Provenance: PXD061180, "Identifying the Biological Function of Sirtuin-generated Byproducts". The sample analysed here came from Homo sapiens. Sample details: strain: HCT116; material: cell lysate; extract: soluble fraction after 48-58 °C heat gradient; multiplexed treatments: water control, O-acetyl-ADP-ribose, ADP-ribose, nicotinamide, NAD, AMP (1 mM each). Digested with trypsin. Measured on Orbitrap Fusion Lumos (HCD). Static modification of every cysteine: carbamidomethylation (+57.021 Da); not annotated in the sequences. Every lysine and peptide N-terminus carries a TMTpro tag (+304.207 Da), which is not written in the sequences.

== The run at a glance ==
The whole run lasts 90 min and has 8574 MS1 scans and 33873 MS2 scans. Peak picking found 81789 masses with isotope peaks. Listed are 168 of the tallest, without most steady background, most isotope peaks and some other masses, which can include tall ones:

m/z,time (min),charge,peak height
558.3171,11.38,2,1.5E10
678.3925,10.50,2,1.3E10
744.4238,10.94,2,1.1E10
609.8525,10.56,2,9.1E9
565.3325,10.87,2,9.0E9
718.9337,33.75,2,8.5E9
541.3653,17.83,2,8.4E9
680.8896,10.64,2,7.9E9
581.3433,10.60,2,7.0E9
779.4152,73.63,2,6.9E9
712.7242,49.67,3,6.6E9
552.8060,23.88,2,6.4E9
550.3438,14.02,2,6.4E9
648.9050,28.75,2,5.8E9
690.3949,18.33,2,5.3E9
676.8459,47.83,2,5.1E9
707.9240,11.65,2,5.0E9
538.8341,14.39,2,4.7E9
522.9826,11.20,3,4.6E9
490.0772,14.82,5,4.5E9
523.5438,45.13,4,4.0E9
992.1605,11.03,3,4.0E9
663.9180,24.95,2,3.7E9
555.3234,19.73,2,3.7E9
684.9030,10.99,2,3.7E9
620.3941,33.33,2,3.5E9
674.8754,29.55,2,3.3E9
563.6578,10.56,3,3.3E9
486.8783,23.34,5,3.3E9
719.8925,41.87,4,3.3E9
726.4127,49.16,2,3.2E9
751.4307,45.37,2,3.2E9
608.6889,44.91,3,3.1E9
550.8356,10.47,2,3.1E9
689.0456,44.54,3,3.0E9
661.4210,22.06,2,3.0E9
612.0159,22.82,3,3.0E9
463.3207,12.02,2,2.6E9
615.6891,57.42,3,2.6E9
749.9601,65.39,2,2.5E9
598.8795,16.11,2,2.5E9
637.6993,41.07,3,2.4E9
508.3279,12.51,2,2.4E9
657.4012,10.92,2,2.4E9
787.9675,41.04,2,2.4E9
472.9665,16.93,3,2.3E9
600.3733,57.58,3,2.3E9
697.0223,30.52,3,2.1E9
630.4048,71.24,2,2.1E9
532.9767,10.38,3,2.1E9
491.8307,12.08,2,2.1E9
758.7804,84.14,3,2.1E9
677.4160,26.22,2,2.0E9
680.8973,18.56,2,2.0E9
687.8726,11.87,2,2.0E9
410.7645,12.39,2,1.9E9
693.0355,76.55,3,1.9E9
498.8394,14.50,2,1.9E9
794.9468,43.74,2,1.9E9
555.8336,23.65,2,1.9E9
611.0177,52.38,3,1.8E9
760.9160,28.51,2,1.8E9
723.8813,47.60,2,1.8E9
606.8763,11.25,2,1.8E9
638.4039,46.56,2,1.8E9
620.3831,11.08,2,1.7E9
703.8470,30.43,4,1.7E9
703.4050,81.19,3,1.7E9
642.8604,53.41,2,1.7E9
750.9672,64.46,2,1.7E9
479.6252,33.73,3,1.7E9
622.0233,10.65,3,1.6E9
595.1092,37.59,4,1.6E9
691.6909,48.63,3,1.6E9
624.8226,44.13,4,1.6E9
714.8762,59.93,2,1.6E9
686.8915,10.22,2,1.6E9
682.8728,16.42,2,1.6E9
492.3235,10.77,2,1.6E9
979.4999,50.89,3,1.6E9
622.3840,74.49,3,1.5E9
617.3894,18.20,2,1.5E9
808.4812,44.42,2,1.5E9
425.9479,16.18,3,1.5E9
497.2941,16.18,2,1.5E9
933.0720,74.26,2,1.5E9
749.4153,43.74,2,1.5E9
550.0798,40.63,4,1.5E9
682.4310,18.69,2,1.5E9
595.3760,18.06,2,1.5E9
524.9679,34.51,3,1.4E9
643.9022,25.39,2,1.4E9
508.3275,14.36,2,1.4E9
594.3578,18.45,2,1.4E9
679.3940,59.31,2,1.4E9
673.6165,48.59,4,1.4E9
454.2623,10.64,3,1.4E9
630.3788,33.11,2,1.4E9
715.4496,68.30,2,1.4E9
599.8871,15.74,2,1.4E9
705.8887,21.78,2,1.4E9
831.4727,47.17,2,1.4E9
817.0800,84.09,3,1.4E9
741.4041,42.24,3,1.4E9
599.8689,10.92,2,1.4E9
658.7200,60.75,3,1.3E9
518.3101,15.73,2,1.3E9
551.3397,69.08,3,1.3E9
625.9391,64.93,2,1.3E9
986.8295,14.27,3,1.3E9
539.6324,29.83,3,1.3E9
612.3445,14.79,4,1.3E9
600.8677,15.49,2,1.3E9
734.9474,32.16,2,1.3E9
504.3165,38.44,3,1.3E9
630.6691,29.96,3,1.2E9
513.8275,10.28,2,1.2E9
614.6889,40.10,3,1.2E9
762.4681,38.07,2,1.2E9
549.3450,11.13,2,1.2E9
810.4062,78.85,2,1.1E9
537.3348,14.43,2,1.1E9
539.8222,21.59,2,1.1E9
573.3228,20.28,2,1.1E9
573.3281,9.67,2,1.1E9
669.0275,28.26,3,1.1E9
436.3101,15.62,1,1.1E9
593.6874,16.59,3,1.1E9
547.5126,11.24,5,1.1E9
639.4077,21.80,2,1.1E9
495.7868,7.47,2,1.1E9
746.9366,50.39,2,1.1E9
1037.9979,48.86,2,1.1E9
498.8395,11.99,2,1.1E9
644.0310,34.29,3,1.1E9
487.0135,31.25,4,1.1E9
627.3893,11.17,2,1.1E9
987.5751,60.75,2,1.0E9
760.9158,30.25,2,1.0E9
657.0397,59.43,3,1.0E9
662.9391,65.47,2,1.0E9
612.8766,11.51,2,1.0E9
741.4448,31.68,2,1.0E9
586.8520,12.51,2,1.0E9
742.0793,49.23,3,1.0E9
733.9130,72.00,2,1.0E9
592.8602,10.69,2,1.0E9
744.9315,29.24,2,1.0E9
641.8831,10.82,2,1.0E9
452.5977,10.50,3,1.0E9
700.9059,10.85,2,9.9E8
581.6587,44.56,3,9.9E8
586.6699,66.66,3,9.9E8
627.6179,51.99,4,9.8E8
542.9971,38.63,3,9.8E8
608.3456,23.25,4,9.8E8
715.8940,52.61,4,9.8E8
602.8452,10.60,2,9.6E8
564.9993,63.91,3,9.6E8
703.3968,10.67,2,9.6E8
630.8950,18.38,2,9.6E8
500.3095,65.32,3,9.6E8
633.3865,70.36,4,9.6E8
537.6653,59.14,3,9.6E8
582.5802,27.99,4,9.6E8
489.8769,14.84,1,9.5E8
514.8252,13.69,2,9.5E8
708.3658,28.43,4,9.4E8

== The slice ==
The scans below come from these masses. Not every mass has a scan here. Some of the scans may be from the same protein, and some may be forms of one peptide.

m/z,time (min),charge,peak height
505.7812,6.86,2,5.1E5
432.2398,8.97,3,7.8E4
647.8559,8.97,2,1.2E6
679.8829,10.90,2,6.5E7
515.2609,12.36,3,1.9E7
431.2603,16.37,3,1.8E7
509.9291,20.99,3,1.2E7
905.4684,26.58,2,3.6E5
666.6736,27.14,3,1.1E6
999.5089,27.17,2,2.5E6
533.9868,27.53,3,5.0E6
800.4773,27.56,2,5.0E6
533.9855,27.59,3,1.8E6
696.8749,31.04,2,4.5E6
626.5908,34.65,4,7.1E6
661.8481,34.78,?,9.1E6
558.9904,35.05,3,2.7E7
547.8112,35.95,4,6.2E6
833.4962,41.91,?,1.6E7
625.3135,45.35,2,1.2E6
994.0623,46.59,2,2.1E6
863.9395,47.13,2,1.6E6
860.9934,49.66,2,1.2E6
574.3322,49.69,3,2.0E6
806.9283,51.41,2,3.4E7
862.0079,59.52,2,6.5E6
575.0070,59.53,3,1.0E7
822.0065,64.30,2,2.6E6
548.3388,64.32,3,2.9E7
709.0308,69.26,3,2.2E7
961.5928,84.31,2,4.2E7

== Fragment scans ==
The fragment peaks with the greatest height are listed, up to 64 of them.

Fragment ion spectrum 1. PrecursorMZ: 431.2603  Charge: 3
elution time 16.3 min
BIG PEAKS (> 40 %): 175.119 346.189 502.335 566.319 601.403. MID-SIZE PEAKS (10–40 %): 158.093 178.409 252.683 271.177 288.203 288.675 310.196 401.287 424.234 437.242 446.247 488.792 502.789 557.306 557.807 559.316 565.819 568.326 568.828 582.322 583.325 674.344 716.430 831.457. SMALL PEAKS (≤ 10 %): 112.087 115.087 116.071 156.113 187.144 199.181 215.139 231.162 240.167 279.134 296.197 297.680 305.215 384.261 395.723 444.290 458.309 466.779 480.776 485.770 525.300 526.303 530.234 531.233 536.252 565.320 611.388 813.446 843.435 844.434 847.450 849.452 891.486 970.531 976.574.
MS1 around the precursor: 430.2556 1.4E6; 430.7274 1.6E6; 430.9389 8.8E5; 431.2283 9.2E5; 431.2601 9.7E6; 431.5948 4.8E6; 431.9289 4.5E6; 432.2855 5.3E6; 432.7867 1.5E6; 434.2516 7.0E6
Top candidate: RDDVTLLR
Posterior probability: 99%
From: Early endosome antigen 1 (EEA1, Q15075)
What each peak is:
ion	m/z
y(1)	175.12
y(2)	288.20
y(3)	401.29
y(4)	502.34
y(5)	601.40
y(6)	716.43
y(7)	831.46
b(1) 2+	231.16
b(2) 2+	288.68
b(3) 2+	346.19
b(4) 2+	395.72
b(5)	891.49
b(5) 2+	446.25
b(6) 2+	502.79
y(1)-NH3	158.09
y(2)-NH3	271.18
y(3)-NH3	384.26
y(7)-H2O	813.45
b(2)-NH3	559.32
b(3)-NH3	674.34
b(5)-H2O 2+	437.24
TL-CO internal	187.14
TL internal	215.14
immonium R-NH3	112.09
cleaved tag	305.22

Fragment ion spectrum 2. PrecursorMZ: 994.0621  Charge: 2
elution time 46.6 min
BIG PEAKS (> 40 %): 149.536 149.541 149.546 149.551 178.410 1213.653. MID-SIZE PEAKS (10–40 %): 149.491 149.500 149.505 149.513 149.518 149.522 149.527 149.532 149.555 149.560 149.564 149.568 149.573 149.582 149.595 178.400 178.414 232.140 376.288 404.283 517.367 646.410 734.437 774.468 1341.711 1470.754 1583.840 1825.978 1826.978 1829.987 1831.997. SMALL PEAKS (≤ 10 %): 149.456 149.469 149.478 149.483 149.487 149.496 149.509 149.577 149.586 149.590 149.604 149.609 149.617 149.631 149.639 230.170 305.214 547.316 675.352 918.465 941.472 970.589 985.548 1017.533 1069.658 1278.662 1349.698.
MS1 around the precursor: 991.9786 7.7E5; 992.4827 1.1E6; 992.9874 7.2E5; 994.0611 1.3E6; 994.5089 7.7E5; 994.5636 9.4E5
Top candidate: VLEQPVVVQSVGTDGR
Posterior probability: 90%
From: Large ribosomal subunit protein mL37 (MRPL37, Q9BZE1)
What each peak is:
ion	m/z
y(2)	232.14
y(9)	918.47
y(10)	1017.53
y(12)	1213.65
y(13)	1341.71
y(14)	1470.75
y(15)	1583.84
b(1)	404.28
b(2)	517.37
b(3)	646.41
b(4)	774.47
b(6)	970.59
b(7)	1069.66
a(1)	376.29
precursor-NH3 2+	985.55
cleaved tag	305.21

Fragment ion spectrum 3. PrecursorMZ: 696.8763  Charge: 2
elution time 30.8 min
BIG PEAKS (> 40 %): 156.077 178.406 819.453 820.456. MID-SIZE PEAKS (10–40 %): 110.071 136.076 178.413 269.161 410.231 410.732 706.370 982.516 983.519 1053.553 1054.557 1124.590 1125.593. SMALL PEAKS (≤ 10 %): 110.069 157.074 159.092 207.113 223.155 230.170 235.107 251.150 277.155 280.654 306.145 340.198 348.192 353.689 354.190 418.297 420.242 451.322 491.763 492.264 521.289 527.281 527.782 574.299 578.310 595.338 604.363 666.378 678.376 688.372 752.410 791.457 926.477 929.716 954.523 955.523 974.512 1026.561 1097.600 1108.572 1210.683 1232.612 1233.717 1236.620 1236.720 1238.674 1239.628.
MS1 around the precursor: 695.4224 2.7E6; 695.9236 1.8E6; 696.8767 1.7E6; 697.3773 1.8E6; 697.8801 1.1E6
Top candidate: DTGQLYAALH
Posterior probability: 99%
From: Ran-binding protein 3 (RANBP3, Q9H6Z4)
What each peak is:
ion	m/z
y(1)	156.08
y(2)	269.16
y(3)	340.20
y(5)	574.30
b(1)	420.24
b(2)	521.29
b(3)	578.31
b(4)	706.37
b(5)	819.45
b(6)	982.52
b(7)	1053.55
b(8)	1124.59
y(2)-H2O	251.15
a(4)	678.38
a(5)	791.46
a(6)	954.52
YA-CO internal	207.11
YA internal	235.11
LY internal	277.16
YAA internal	306.15
LYA internal	348.19
immonium H	110.07
immonium Y	136.08

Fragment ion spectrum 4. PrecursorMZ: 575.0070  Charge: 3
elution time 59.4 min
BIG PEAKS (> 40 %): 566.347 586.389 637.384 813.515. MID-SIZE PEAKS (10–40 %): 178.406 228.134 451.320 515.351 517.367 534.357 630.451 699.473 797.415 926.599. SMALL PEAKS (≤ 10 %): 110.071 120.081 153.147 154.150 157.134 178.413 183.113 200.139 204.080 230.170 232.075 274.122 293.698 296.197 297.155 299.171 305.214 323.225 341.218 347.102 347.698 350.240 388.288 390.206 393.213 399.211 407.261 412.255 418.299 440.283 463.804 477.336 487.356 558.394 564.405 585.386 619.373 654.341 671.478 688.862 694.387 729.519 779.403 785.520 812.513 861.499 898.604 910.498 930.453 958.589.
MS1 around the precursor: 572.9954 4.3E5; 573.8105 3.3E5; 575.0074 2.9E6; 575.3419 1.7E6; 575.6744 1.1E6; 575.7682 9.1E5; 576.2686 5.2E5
Top candidate: PIALNLCADK
Posterior probability: 99%
From: Serine/threonine-protein phosphatase 4 regulatory subunit 1 (PPP4R1, Q8TF05)
What each peak is:
ion	m/z
y(1)	451.32
y(2)	566.35
y(3)	637.38
y(4)	797.42
y(4) 2+	399.21
y(5)	910.50
b(2)	515.35
b(3)	586.39
b(4)	699.47
b(5)	813.52
b(6)	926.60
y(3)-H2O	619.37
y(4)-H2O	779.40
y(4)-H2O 2+	390.21
a(2)	487.36
a(3)	558.39
a(4)	671.48
a(5)	785.52
a(6)	898.60
LN-CO internal	200.14
CA-CO internal	204.08
LN internal	228.13
CA internal	232.08
LC internal	274.12
ALN internal	299.17
LNL internal	341.22
CAD internal	347.10
IALN internal	412.26
cleaved tag	305.21

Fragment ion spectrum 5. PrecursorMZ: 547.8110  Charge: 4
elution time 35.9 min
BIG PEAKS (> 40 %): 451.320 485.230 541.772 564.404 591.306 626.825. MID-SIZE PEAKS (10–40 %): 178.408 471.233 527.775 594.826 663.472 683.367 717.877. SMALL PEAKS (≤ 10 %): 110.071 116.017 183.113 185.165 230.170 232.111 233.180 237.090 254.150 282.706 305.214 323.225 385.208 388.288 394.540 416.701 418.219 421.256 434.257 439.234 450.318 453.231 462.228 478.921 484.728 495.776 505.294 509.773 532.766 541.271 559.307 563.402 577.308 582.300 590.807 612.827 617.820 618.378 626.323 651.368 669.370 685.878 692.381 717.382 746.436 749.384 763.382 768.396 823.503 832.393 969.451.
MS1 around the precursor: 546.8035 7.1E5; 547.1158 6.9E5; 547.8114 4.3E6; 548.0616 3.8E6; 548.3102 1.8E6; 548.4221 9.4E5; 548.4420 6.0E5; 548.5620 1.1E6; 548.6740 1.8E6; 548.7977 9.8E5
Top candidate: EM[Oxidation]GGHHIVALCVLK
Posterior probability: 99%
From: Hypoxanthine-guanine phosphoribosyltransferase (HPRT1, P00492)
What each peak is:
ion	m/z
y(1)	451.32
y(2)	564.40
y(2) 2+	282.71
y(3)	663.47
y(4)	823.50
b(1)	434.26
b(5)	832.39
b(5) 2+	416.70
b(6)	969.45
b(6) 2+	485.23
b(7) 2+	541.77
b(8) 2+	591.31
b(8) 3+	394.54
b(9) 2+	626.83
b(9) 3+	418.22
b(10) 2+	683.37
b(11) 2+	763.38
b(5)-CH4SO	768.40
b(7)-H2O 2+	532.77
b(8)-H2O 2+	582.30
b(9)-H2O 2+	617.82
HIVA internal	421.26
immonium H	110.07
cleaved tag	305.21

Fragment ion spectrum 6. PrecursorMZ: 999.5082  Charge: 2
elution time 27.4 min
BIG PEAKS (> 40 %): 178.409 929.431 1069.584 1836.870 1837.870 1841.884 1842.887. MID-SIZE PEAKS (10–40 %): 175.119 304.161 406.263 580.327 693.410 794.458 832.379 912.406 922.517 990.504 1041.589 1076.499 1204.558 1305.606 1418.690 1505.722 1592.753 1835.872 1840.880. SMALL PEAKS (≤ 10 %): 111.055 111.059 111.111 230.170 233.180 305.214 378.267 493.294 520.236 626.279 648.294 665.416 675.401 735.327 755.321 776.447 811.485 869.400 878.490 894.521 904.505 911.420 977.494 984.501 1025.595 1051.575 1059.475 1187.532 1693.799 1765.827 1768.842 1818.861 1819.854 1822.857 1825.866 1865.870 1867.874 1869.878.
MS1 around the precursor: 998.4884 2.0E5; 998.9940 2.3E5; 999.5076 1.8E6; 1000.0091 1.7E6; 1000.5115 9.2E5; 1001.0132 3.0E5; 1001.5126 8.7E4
Top candidate: TSSLTQFPPSQSEER
Posterior probability: 99%
From: Ran-binding protein 3 (RANBP3, Q9H6Z4)
What each peak is:
ion	m/z
y(1)	175.12
y(2)	304.16
y(4)	520.24
y(5)	648.29
y(6)	735.33
y(7)	832.38
y(8)	929.43
y(9)	1076.50
y(10)	1204.56
y(11)	1305.61
y(12)	1418.69
y(13)	1505.72
y(14)	1592.75
b(1)	406.26
b(2)	493.29
b(3)	580.33
b(4)	693.41
b(5)	794.46
b(6)	922.52
b(7)	1069.58
y(8)-H2O	911.42
y(8)-NH3	912.41
y(9)-NH3	1059.48
y(10)-NH3	1187.53
b(4)-H2O	675.40
b(5)-H2O	776.45
b(6)-H2O	904.51
b(7)-H2O	1051.58
a(1)	378.27
a(4)	665.42
a(6)	894.52
a(7)	1041.59
precursor-H2O 2+	990.50
PPSQSE internal	626.28
cleaved tag	305.21

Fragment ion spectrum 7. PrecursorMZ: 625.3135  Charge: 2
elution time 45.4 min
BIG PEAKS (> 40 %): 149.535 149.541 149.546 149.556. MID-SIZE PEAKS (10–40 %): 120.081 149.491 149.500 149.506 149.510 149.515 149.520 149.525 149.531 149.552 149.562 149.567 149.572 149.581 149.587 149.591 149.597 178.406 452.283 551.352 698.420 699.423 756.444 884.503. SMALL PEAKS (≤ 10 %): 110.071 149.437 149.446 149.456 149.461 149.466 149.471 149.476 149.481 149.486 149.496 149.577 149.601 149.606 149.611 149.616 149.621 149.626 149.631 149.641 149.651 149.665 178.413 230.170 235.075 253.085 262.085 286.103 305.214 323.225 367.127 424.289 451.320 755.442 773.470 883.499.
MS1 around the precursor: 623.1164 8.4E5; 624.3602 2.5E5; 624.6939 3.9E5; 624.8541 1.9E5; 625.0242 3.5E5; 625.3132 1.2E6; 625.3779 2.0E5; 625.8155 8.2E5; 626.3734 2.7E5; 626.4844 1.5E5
Top candidate: FVFGQNM[Oxidation]S
Posterior probability: 80%
Next best: other (prob. 20%)
From: Ran-binding protein 3 (RANBP3, Q9H6Z4), if the peptide is right
What each peak is:
ion	m/z
y(2)	253.09
y(3)	367.13
b(1)	452.28
b(2)	551.35
b(3)	698.42
b(4)	755.44
b(5)	883.50
y(2)-H2O	235.08
a(1)	424.29
immonium F	120.08
cleaved tag	305.21

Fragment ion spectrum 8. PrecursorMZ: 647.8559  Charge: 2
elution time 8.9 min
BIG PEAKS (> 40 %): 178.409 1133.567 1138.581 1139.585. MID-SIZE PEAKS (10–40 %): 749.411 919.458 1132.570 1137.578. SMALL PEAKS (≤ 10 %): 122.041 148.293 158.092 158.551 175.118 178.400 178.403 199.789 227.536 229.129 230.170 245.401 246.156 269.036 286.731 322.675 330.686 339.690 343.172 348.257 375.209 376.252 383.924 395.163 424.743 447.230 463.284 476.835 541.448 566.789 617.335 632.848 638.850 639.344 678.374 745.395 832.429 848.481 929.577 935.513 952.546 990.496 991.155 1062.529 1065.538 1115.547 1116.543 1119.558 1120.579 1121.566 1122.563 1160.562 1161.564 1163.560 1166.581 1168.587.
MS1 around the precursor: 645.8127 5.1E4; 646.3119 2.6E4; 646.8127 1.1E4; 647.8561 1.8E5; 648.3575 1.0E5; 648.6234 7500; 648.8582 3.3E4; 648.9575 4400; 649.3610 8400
Top candidate: ASSQAVSNAR
Posterior probability: 99%
From: Isoform 2 of Glyoxalase domain-containing protein 4 (GLOD4, Q9HC38-2) (or a close relative)
What each peak is:
ion	m/z
y(1)	175.12
y(2)	246.16
y(4)	447.23
y(6)	617.34
y(7)	745.40
y(8)	832.43
y(9)	919.46
b(1)	376.25
b(2)	463.28
b(4)	678.37
b(5)	749.41
b(6)	848.48
b(7)	935.51
y(1)-NH3	158.09
y(2)-NH3	229.13
y(3)-NH3	343.17
a(1)	348.26
precursor-H2O 2+	638.85
precursor-NH3 2+	639.34

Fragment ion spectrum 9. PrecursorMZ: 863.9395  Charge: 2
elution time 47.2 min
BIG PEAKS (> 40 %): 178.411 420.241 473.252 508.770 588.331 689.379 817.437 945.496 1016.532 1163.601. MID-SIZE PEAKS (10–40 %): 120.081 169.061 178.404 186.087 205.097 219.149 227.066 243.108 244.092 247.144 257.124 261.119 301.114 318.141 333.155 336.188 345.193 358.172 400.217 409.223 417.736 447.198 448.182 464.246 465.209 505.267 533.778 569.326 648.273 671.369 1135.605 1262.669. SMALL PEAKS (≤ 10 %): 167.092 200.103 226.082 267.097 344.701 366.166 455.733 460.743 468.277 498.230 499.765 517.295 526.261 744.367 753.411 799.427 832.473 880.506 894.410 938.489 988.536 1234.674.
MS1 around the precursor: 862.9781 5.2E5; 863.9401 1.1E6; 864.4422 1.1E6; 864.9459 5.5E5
Top candidate: DPATQQAFVFGQN
Posterior probability: 99%
From: Ran-binding protein 3 (RANBP3, Q9H6Z4)
What each peak is:
ion	m/z
y(2)	261.12
y(3)	318.14
y(4)	465.21
b(1)	420.24
b(2)	517.30
b(3)	588.33
b(4)	689.38
b(5)	817.44
b(6)	945.50
b(7)	1016.53
b(8)	1163.60
b(9)	1262.67
y(2)-H2O	243.11
y(2)-NH3	244.09
y(3)-NH3	301.11
y(4)-H2O	447.20
y(4)-NH3	448.18
b(4)-H2O	671.37
b(5)-H2O	799.43
a(7)	988.54
a(8)	1135.61
a(9)	1234.67
GQ internal	186.09
QA internal	200.10
FG internal	205.10
FV-CO internal	219.15
FV internal	247.14
QQ internal	257.12
FGQ internal	333.16
TQQ internal	358.17
PATQQ internal	526.26
immonium F	120.08

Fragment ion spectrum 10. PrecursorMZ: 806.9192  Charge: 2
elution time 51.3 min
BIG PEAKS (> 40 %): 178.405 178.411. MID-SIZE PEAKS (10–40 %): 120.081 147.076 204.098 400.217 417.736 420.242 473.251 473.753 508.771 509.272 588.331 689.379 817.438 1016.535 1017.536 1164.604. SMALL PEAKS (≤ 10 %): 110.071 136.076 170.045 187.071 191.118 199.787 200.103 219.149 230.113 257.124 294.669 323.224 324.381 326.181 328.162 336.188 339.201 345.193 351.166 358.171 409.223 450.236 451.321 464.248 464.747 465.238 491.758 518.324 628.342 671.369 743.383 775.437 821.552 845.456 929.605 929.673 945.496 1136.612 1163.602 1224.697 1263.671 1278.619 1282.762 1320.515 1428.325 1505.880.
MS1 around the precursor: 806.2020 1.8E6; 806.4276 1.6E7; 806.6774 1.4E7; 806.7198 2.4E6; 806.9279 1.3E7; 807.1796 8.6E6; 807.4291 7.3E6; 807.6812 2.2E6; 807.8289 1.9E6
Compared with scan 9, the neutral mass is about 114.04 Da lighter. Recurring here: scan 9's b(1), b(3), b(4), b(5), b(6), b(7) and b(8). Shifted by that mass: that scan's y(2) to 147.08 (y(1) here), y(3) to 204.10 (y(2) here), y(4) to 351.17 (y(3) here).
Top candidate: DPATQQAFVFGQ
Posterior probability: 99%
From: Ran-binding protein 3 (RANBP3, Q9H6Z4)
What each peak is:
ion	m/z
y(1)	147.08
y(2)	204.10
y(3)	351.17
y(4)	450.24
b(1)	420.24
b(3)	588.33
b(4)	689.38
b(5)	817.44
b(6)	945.50
b(7)	1016.54
b(8)	1163.60
y(2)-NH3	187.07
b(4)-H2O	671.37
QQA internal	328.16
TQQ internal	358.17
immonium F	120.08

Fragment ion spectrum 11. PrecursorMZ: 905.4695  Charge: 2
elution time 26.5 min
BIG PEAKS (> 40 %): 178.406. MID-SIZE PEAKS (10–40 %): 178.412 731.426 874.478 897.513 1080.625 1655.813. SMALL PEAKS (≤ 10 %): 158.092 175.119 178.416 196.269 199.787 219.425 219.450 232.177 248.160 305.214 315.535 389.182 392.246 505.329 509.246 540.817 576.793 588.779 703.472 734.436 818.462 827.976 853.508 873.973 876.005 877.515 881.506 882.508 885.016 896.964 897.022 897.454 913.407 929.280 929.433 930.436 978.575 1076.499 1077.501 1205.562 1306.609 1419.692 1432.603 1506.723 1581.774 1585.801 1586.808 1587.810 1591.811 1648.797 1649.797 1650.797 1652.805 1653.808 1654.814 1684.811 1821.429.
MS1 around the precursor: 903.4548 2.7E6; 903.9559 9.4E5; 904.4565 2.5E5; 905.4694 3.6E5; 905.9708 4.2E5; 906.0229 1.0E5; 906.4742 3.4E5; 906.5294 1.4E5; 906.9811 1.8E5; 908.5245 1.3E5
Compared with scan 6, the neutral mass is about 188.08 Da lighter. Shared peaks include scan 6's y(1), y(8) and y(9). Moved by the same mass: scan 6's b(3) to 392.25 (b(1) here), b(4) to 505.33 (b(2) here), b(6) to 734.44 (b(4) here), b(7) to 881.51 (b(5) here).
Top candidate: SLTQFPPSQSEER
Posterior probability: 80%
Next best: other (prob. 20%)
From: Ran-binding protein 3 (RANBP3, Q9H6Z4), if the peptide is right
What each peak is:
ion	m/z
y(1)	175.12
y(8)	929.43
y(9)	1076.50
b(1)	392.25
b(2)	505.33
b(4)	734.44
b(5)	881.51
y(1)-NH3	158.09
a(5)	853.51
cleaved tag	305.21
y(9) iso1	1077.50

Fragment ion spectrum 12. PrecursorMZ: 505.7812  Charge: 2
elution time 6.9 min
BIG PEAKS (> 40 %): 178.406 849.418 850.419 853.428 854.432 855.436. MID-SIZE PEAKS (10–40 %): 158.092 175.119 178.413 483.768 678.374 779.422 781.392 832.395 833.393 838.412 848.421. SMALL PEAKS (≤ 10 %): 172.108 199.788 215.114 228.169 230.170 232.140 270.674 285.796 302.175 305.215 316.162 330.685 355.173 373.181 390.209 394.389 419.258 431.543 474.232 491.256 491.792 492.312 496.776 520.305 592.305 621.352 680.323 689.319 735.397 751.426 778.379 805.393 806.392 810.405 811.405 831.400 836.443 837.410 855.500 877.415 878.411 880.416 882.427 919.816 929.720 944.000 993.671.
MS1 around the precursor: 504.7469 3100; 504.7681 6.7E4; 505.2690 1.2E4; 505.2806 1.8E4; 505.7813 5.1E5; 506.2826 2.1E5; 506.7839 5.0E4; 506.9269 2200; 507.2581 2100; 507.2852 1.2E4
Top candidate: NTTGTGR
Posterior probability: 99%
From: Large ribosomal subunit protein eL37 (RPL37, P61927)
What each peak is:
ion	m/z
y(1)	175.12
y(2)	232.14
y(4)	390.21
y(5)	491.26
y(6)	592.31
b(1)	419.26
b(2)	520.31
b(3)	621.35
b(4)	678.37
b(5)	779.42
b(6)	836.44
y(1)-NH3	158.09
y(2)-NH3	215.11
y(3)-NH3	316.16
y(4)-NH3	373.18
y(5)-NH3	474.23
a(2)	492.31
a(5)	751.43
precursor-H2O 2+	496.78
cleaved tag	305.22

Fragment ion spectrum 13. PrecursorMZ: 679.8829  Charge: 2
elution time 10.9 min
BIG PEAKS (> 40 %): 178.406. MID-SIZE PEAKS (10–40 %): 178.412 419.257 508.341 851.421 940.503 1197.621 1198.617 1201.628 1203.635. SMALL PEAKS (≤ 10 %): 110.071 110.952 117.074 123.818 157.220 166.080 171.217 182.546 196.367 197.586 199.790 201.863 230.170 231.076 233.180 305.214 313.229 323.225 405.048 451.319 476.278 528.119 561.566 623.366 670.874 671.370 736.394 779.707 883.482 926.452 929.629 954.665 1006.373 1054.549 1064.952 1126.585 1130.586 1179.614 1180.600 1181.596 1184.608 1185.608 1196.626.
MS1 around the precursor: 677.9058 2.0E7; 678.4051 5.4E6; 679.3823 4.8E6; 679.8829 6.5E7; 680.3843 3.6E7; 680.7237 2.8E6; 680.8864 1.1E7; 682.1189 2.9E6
Top candidate: NGPYDGK
Posterior probability: 98%
From: Isoform 2 of Glyoxalase domain-containing protein 4 (GLOD4, Q9HC38-2) (or a close relative)
What each peak is:
ion	m/z
y(1)	451.32
y(2)	508.34
y(3)	623.37
y(5)	883.48
y(6)	940.50
b(1)	419.26
b(2)	476.28
b(4)	736.39
b(5)	851.42
precursor-H2O 2+	670.87
precursor-NH3 2+	671.37
cleaved tag	305.21

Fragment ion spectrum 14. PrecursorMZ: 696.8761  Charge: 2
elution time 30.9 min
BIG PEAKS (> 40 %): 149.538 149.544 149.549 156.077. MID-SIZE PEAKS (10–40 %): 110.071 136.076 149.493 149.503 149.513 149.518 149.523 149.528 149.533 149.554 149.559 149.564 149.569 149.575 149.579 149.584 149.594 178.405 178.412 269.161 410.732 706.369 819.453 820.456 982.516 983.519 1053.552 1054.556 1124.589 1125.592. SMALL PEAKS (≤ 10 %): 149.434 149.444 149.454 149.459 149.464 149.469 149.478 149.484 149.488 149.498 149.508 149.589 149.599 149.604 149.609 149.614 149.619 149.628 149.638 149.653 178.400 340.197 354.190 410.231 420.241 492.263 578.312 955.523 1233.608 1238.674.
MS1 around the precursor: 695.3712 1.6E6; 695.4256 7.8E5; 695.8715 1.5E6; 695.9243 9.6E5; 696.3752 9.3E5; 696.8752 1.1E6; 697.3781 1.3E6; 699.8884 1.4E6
The same precursor as scan 3 and at about the same time. Shared peaks include scan 3's b(4), b(5), b(6), b(7), b(8), y(1), y(2) and y(3).
Top candidate: DTGQLYAALH
Posterior probability: 99%
From: Ran-binding protein 3 (RANBP3, Q9H6Z4)
What each peak is:
ion	m/z
y(1)	156.08
y(2)	269.16
y(3)	340.20
b(1)	420.24
b(3)	578.31
b(4)	706.37
b(5)	819.45
b(6)	982.52
b(7)	1053.55
b(8)	1124.59
immonium H	110.07
immonium Y	136.08
b(5) iso1	820.46

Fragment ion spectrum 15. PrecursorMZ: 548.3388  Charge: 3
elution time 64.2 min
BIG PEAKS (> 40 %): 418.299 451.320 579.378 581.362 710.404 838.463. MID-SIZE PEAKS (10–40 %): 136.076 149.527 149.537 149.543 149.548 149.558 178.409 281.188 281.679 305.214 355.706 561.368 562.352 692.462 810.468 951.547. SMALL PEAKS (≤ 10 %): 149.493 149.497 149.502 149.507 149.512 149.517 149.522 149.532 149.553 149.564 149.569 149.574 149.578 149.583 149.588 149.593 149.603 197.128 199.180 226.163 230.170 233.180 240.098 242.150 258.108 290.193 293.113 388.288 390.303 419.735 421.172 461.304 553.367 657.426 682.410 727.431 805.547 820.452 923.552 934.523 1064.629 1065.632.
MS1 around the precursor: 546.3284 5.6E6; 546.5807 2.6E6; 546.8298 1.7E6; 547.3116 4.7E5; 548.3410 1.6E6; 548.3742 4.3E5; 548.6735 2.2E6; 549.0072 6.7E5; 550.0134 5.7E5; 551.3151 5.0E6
Top candidate: LYEQLLQK
Posterior probability: 99%
From: Phospholipase DDHD1 (DDHD1, Q8NEL9)
What each peak is:
ion	m/z
y(1)	451.32
y(1) 2+	226.16
y(2)	579.38
y(2) 2+	290.19
y(3)	692.46
y(4)	805.55
b(1)	418.30
b(2)	581.36
b(3)	710.40
b(4)	838.46
b(5)	951.55
b(6)	1064.63
y(2)-H2O	561.37
y(2)-NH3	562.35
y(2)-NH3 2+	281.68
b(4)-H2O	820.45
b(5)-NH3	934.52
a(1)	390.30
a(2)	553.37
a(3)	682.41
a(4)	810.47
a(5)	923.55
EQ-H2O internal	240.10
QL internal	242.15
EQ internal	258.11
YE internal	293.11
YEQ internal	421.17
immonium Y	136.08
cleaved tag	305.21
b(6) iso1	1065.63

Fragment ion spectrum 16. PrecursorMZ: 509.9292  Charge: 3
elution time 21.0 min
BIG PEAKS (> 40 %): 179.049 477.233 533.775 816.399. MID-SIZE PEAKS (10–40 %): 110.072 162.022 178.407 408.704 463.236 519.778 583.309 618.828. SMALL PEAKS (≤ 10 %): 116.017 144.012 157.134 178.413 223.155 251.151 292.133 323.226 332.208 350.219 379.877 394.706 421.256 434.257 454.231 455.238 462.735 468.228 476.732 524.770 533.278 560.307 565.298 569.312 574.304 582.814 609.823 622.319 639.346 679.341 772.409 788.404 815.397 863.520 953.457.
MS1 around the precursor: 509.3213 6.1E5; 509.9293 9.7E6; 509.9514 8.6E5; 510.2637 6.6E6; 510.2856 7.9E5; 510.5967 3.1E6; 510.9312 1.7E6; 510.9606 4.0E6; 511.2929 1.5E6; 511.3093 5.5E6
Top candidate: EMGGHHIVALC
Posterior probability: 99%
From: Hypoxanthine-guanine phosphoribosyltransferase (HPRT1, P00492)
What each peak is:
ion	m/z
y(1)	179.05
y(2)	292.13
b(1)	434.26
b(2)	565.30
b(3)	622.32
b(4)	679.34
b(5)	816.40
b(5) 2+	408.70
b(6)	953.46
b(6) 2+	477.23
b(7) 2+	533.78
b(8) 2+	583.31
b(9) 2+	618.83
b(6)-H2O 2+	468.23
b(7)-H2O 2+	524.77
b(8)-H2O 2+	574.30
b(9)-H2O 2+	609.82
a(5)	788.40
HI-CO internal	223.16
HI internal	251.15
HIV internal	350.22
HIVA internal	421.26
immonium H	110.07

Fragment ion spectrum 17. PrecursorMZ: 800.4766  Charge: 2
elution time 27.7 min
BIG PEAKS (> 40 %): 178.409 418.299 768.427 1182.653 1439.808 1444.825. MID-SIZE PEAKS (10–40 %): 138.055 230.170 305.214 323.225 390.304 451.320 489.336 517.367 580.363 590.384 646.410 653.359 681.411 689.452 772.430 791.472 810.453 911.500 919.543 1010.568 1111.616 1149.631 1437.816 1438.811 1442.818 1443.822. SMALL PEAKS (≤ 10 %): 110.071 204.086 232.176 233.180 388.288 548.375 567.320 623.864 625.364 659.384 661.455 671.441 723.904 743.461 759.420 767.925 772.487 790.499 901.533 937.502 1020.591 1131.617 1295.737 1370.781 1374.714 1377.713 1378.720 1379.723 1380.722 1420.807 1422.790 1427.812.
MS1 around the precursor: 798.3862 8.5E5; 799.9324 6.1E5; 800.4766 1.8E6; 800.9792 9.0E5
Top candidate: IATVTETEK
Posterior probability: 99%
From: Zinc-regulated GTPase metalloprotein activator 1A (ZNG1A, Q9BRT8) (or a close relative)
What each peak is:
ion	m/z
y(1)	451.32
y(2)	580.36
y(3)	681.41
y(4)	810.45
y(5)	911.50
y(6)	1010.57
y(7)	1111.62
y(8)	1182.65
b(1)	418.30
b(2)	489.34
b(3)	590.38
b(4)	689.45
b(5)	790.50
b(6)	919.54
b(7)	1020.59
b(8)	1149.63
b(4)-H2O	671.44
b(5)-H2O	772.49
b(6)-H2O	901.53
b(8)-H2O	1131.62
a(1)	390.30
a(4)	661.46
precursor-H2O 2+	791.47
cleaved tag	305.21

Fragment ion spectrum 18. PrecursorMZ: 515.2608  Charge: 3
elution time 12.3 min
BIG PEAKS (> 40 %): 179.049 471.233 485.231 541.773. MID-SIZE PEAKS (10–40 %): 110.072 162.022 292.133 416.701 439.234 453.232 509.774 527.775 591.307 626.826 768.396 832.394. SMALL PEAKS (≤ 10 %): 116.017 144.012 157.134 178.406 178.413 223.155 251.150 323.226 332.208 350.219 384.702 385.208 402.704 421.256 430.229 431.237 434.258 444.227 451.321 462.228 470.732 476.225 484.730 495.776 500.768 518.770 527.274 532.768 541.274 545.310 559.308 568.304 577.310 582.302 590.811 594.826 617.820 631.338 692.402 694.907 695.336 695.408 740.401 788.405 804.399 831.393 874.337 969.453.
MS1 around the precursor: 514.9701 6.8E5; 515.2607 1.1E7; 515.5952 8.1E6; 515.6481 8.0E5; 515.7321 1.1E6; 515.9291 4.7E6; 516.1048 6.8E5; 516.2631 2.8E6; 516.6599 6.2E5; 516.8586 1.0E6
Relative to scan 16, the neutral mass is about 15.99 Da heavier. The peaks in common include scan 16's b(1), y(1) and y(2). Shifted by that mass, divided by the ion's charge: scan 16's b(4) to 695.34, b(5) to 832.39, b(5) 2+ to 416.70, b(6) to 969.45, b(6) 2+ to 485.23.
Top candidate: EM[Oxidation]GGHHIVALC
Posterior probability: 99%
From: Hypoxanthine-guanine phosphoribosyltransferase (HPRT1, P00492)
What each peak is:
ion	m/z
y(1)	179.05
y(2)	292.13
b(1)	434.26
b(4)	695.34
b(5)	832.39
b(5) 2+	416.70
b(6)	969.45
b(6) 2+	485.23
b(7) 2+	541.77
b(8) 2+	591.31
b(9) 2+	626.83
y(4)-H2O	444.23
b(4)-CH4SO	631.34
b(5)-CH4SO	768.40
b(6)-H2O 2+	476.23
b(7)-H2O 2+	532.77
b(8)-H2O 2+	582.30
b(9)-H2O 2+	617.82
a(5)	804.40
HI-CO internal	223.16
HI internal	251.15
HIV internal	350.22
HIVA internal	421.26
immonium H	110.07

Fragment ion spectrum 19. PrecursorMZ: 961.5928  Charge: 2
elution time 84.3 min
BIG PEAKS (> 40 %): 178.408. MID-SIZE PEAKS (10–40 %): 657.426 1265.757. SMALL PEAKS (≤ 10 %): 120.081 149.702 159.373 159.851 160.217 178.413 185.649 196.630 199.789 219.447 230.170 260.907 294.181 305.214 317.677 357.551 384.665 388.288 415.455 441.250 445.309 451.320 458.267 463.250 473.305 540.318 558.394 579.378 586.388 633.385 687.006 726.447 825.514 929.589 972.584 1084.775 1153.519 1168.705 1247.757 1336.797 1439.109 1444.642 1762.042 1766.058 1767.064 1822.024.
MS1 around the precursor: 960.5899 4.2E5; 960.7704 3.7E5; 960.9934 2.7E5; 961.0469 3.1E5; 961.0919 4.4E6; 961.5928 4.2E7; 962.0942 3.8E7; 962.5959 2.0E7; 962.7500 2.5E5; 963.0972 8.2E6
Top candidate: PAIAPPVFVFQK
Posterior probability: 99%
From: Ran-binding protein 3 (RANBP3, Q9H6Z4)
What each peak is:
ion	m/z
y(1)	451.32
y(2)	579.38
y(3)	726.45
y(4)	825.51
y(5)	972.58
y(7)	1168.71
y(8)	1265.76
y(8) 2+	633.39
y(9)	1336.80
b(2)	473.31
b(3)	586.39
b(4)	657.43
a(2)	445.31
a(3)	558.39
PPV internal	294.18
PPVF internal	441.25
PPVFV internal	540.32
immonium F	120.08
cleaved tag	305.21

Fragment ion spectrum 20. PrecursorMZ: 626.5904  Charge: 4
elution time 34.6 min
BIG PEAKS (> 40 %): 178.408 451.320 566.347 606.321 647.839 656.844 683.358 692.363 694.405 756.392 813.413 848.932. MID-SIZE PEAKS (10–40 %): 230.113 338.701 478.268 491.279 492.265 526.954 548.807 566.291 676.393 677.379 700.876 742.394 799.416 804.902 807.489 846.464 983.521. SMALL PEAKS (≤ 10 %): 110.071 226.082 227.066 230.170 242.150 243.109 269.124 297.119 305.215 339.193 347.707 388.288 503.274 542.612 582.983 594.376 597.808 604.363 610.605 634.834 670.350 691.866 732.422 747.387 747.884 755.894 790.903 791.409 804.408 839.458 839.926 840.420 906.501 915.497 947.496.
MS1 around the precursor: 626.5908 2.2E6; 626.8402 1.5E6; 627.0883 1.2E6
Top candidate: ADLQNHLDTAQNALQDK
Posterior probability: 99%
From: Early endosome antigen 1 (EEA1, Q15075)
What each peak is:
ion	m/z
y(1)	451.32
y(2)	566.35
y(3)	694.41
y(3) 2+	347.71
y(4)	807.49
b(2)	491.28
b(3)	604.36
b(4)	732.42
b(5)	846.46
b(6)	983.52
b(6) 2+	492.27
b(7) 2+	548.81
b(8) 2+	606.32
b(9) 2+	656.84
b(10) 2+	692.36
b(11) 2+	756.39
b(12) 2+	813.41
b(13) 2+	848.93
y(3)-H2O	676.39
y(3)-NH3	677.38
y(3)-H2O 2+	338.70
y(3)-NH3 2+	339.19
b(8)-NH3 2+	597.81
b(9)-H2O 2+	647.84
b(10)-H2O 2+	683.36
b(11)-H2O 2+	747.39
b(11)-NH3 2+	747.88
b(12)-H2O 2+	804.41
b(12)-NH3 2+	804.90
b(13)-H2O 2+	839.93
b(13)-NH3 2+	840.42
LQ internal	242.15
QN internal	243.11
immonium H	110.07
cleaved tag	305.22

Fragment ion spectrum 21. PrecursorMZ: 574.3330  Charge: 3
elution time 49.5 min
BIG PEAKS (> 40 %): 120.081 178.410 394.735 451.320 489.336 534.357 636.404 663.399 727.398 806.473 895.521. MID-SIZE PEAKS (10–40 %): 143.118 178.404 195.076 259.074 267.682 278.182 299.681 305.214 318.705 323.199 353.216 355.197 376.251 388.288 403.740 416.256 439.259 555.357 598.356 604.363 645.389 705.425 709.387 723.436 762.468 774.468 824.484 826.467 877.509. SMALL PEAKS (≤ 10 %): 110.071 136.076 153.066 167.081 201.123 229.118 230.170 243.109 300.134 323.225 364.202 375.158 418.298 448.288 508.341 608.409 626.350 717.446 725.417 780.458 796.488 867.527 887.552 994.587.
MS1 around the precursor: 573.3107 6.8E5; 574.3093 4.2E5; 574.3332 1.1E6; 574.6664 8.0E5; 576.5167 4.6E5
Top candidate: ALFSTAVEM[Oxidation]K
Posterior probability: 99%
From: Phosphoacetylglucosamine mutase (PGM3, O95394)
What each peak is:
ion	m/z
y(1)	451.32
y(2)	598.36
y(2) 2+	299.68
y(3)	727.40
y(3) 2+	364.20
y(4)	826.47
b(1)	376.25
b(2)	489.34
b(3)	636.40
b(4)	723.44
b(5)	824.48
b(6)	895.52
b(7)	994.59
y(2)-CH4SO	534.36
y(2)-CH4SO 2+	267.68
y(3)-CH4SO	663.40
y(3)-H2O	709.39
y(3)-H2O 2+	355.20
y(4)-CH4SO	762.47
b(4)-H2O	705.43
b(5)-H2O	806.47
b(6)-H2O	877.51
a(3)	608.41
a(5)	796.49
a(6)	867.53
VE-CO internal	201.12
VE internal	229.12
immonium F	120.08
cleaved tag	305.21

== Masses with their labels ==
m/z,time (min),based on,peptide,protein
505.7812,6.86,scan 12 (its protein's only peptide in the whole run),NTTGTGR,RPL37 (rests on one peptide)
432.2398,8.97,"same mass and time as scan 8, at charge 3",ASSQAVSNAR,GLOD4 (or a close relative)
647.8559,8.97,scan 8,ASSQAVSNAR,GLOD4 (or a close relative)
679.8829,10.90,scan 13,NGPYDGK,GLOD4 (or a close relative)
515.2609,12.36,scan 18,EM[Oxidation]GGHHIVALC,HPRT1
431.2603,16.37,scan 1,RDDVTLLR,EEA1
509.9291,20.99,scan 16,EMGGHHIVALC,HPRT1
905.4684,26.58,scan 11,SLTQFPPSQSEER (uncertain),"RANBP3, if the peptide is right"
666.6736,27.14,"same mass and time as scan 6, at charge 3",TSSLTQFPPSQSEER,RANBP3
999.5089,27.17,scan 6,TSSLTQFPPSQSEER,RANBP3
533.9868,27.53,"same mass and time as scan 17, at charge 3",IATVTETEK,ZNG1A (or a close relative)
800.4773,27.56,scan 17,IATVTETEK,ZNG1A (or a close relative)
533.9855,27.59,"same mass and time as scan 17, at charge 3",IATVTETEK,ZNG1A (or a close relative)
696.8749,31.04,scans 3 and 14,DTGQLYAALH,RANBP3
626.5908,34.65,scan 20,ADLQNHLDTAQNALQDK,EEA1
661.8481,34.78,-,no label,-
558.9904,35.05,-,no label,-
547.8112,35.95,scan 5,EM[Oxidation]GGHHIVALCVLK,HPRT1
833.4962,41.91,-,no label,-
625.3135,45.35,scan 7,FVFGQNM[Oxidation]S (uncertain),"RANBP3, if the peptide is right"
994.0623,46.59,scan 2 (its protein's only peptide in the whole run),VLEQPVVVQSVGTDGR,MRPL37 (rests on one peptide)
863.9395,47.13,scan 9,DPATQQAFVFGQN,RANBP3
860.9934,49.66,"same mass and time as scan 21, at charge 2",ALFSTAVEM[Oxidation]K,PGM3
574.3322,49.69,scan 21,ALFSTAVEM[Oxidation]K,PGM3
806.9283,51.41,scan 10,DPATQQAFVFGQ,RANBP3
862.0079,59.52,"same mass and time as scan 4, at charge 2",PIALNLCADK,PPP4R1
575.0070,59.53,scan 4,PIALNLCADK,PPP4R1
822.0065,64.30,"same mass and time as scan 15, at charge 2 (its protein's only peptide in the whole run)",LYEQLLQK,DDHD1 (rests on one peptide)
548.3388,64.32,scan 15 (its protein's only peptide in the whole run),LYEQLLQK,DDHD1 (rests on one peptide)
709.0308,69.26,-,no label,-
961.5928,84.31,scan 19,PAIAPPVFVFQK,RANBP3

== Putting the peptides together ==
- Scans 1 and 20: 2 peptides of Early endosome antigen 1 (EEA1, Q15075). These scans cover residues 82-89 and 663-679 of its 1411 residues.
- Scans 3, 6, 9, 10, 14 and 19: 5 peptides of Ran-binding protein 3 (RANBP3, Q9H6Z4). These scans cover residues 10-21, 124-138, 253-265 and 496-505 of its 567 residues. Scans 7 and 11 may belong here too.
- Scans 5, 16 and 18: 2 peptides of Hypoxanthine-guanine phosphoribosyltransferase (HPRT1, P00492). These scans cover residues 56-69 of its 218 residues.
- Scans 8 and 13: 2 peptides of Isoform 2 of Glyoxalase domain-containing protein 4 (GLOD4, Q9HC38-2). These scans cover residues 46-52 and 92-101 of its 298 residues. Each could also come from a close relative.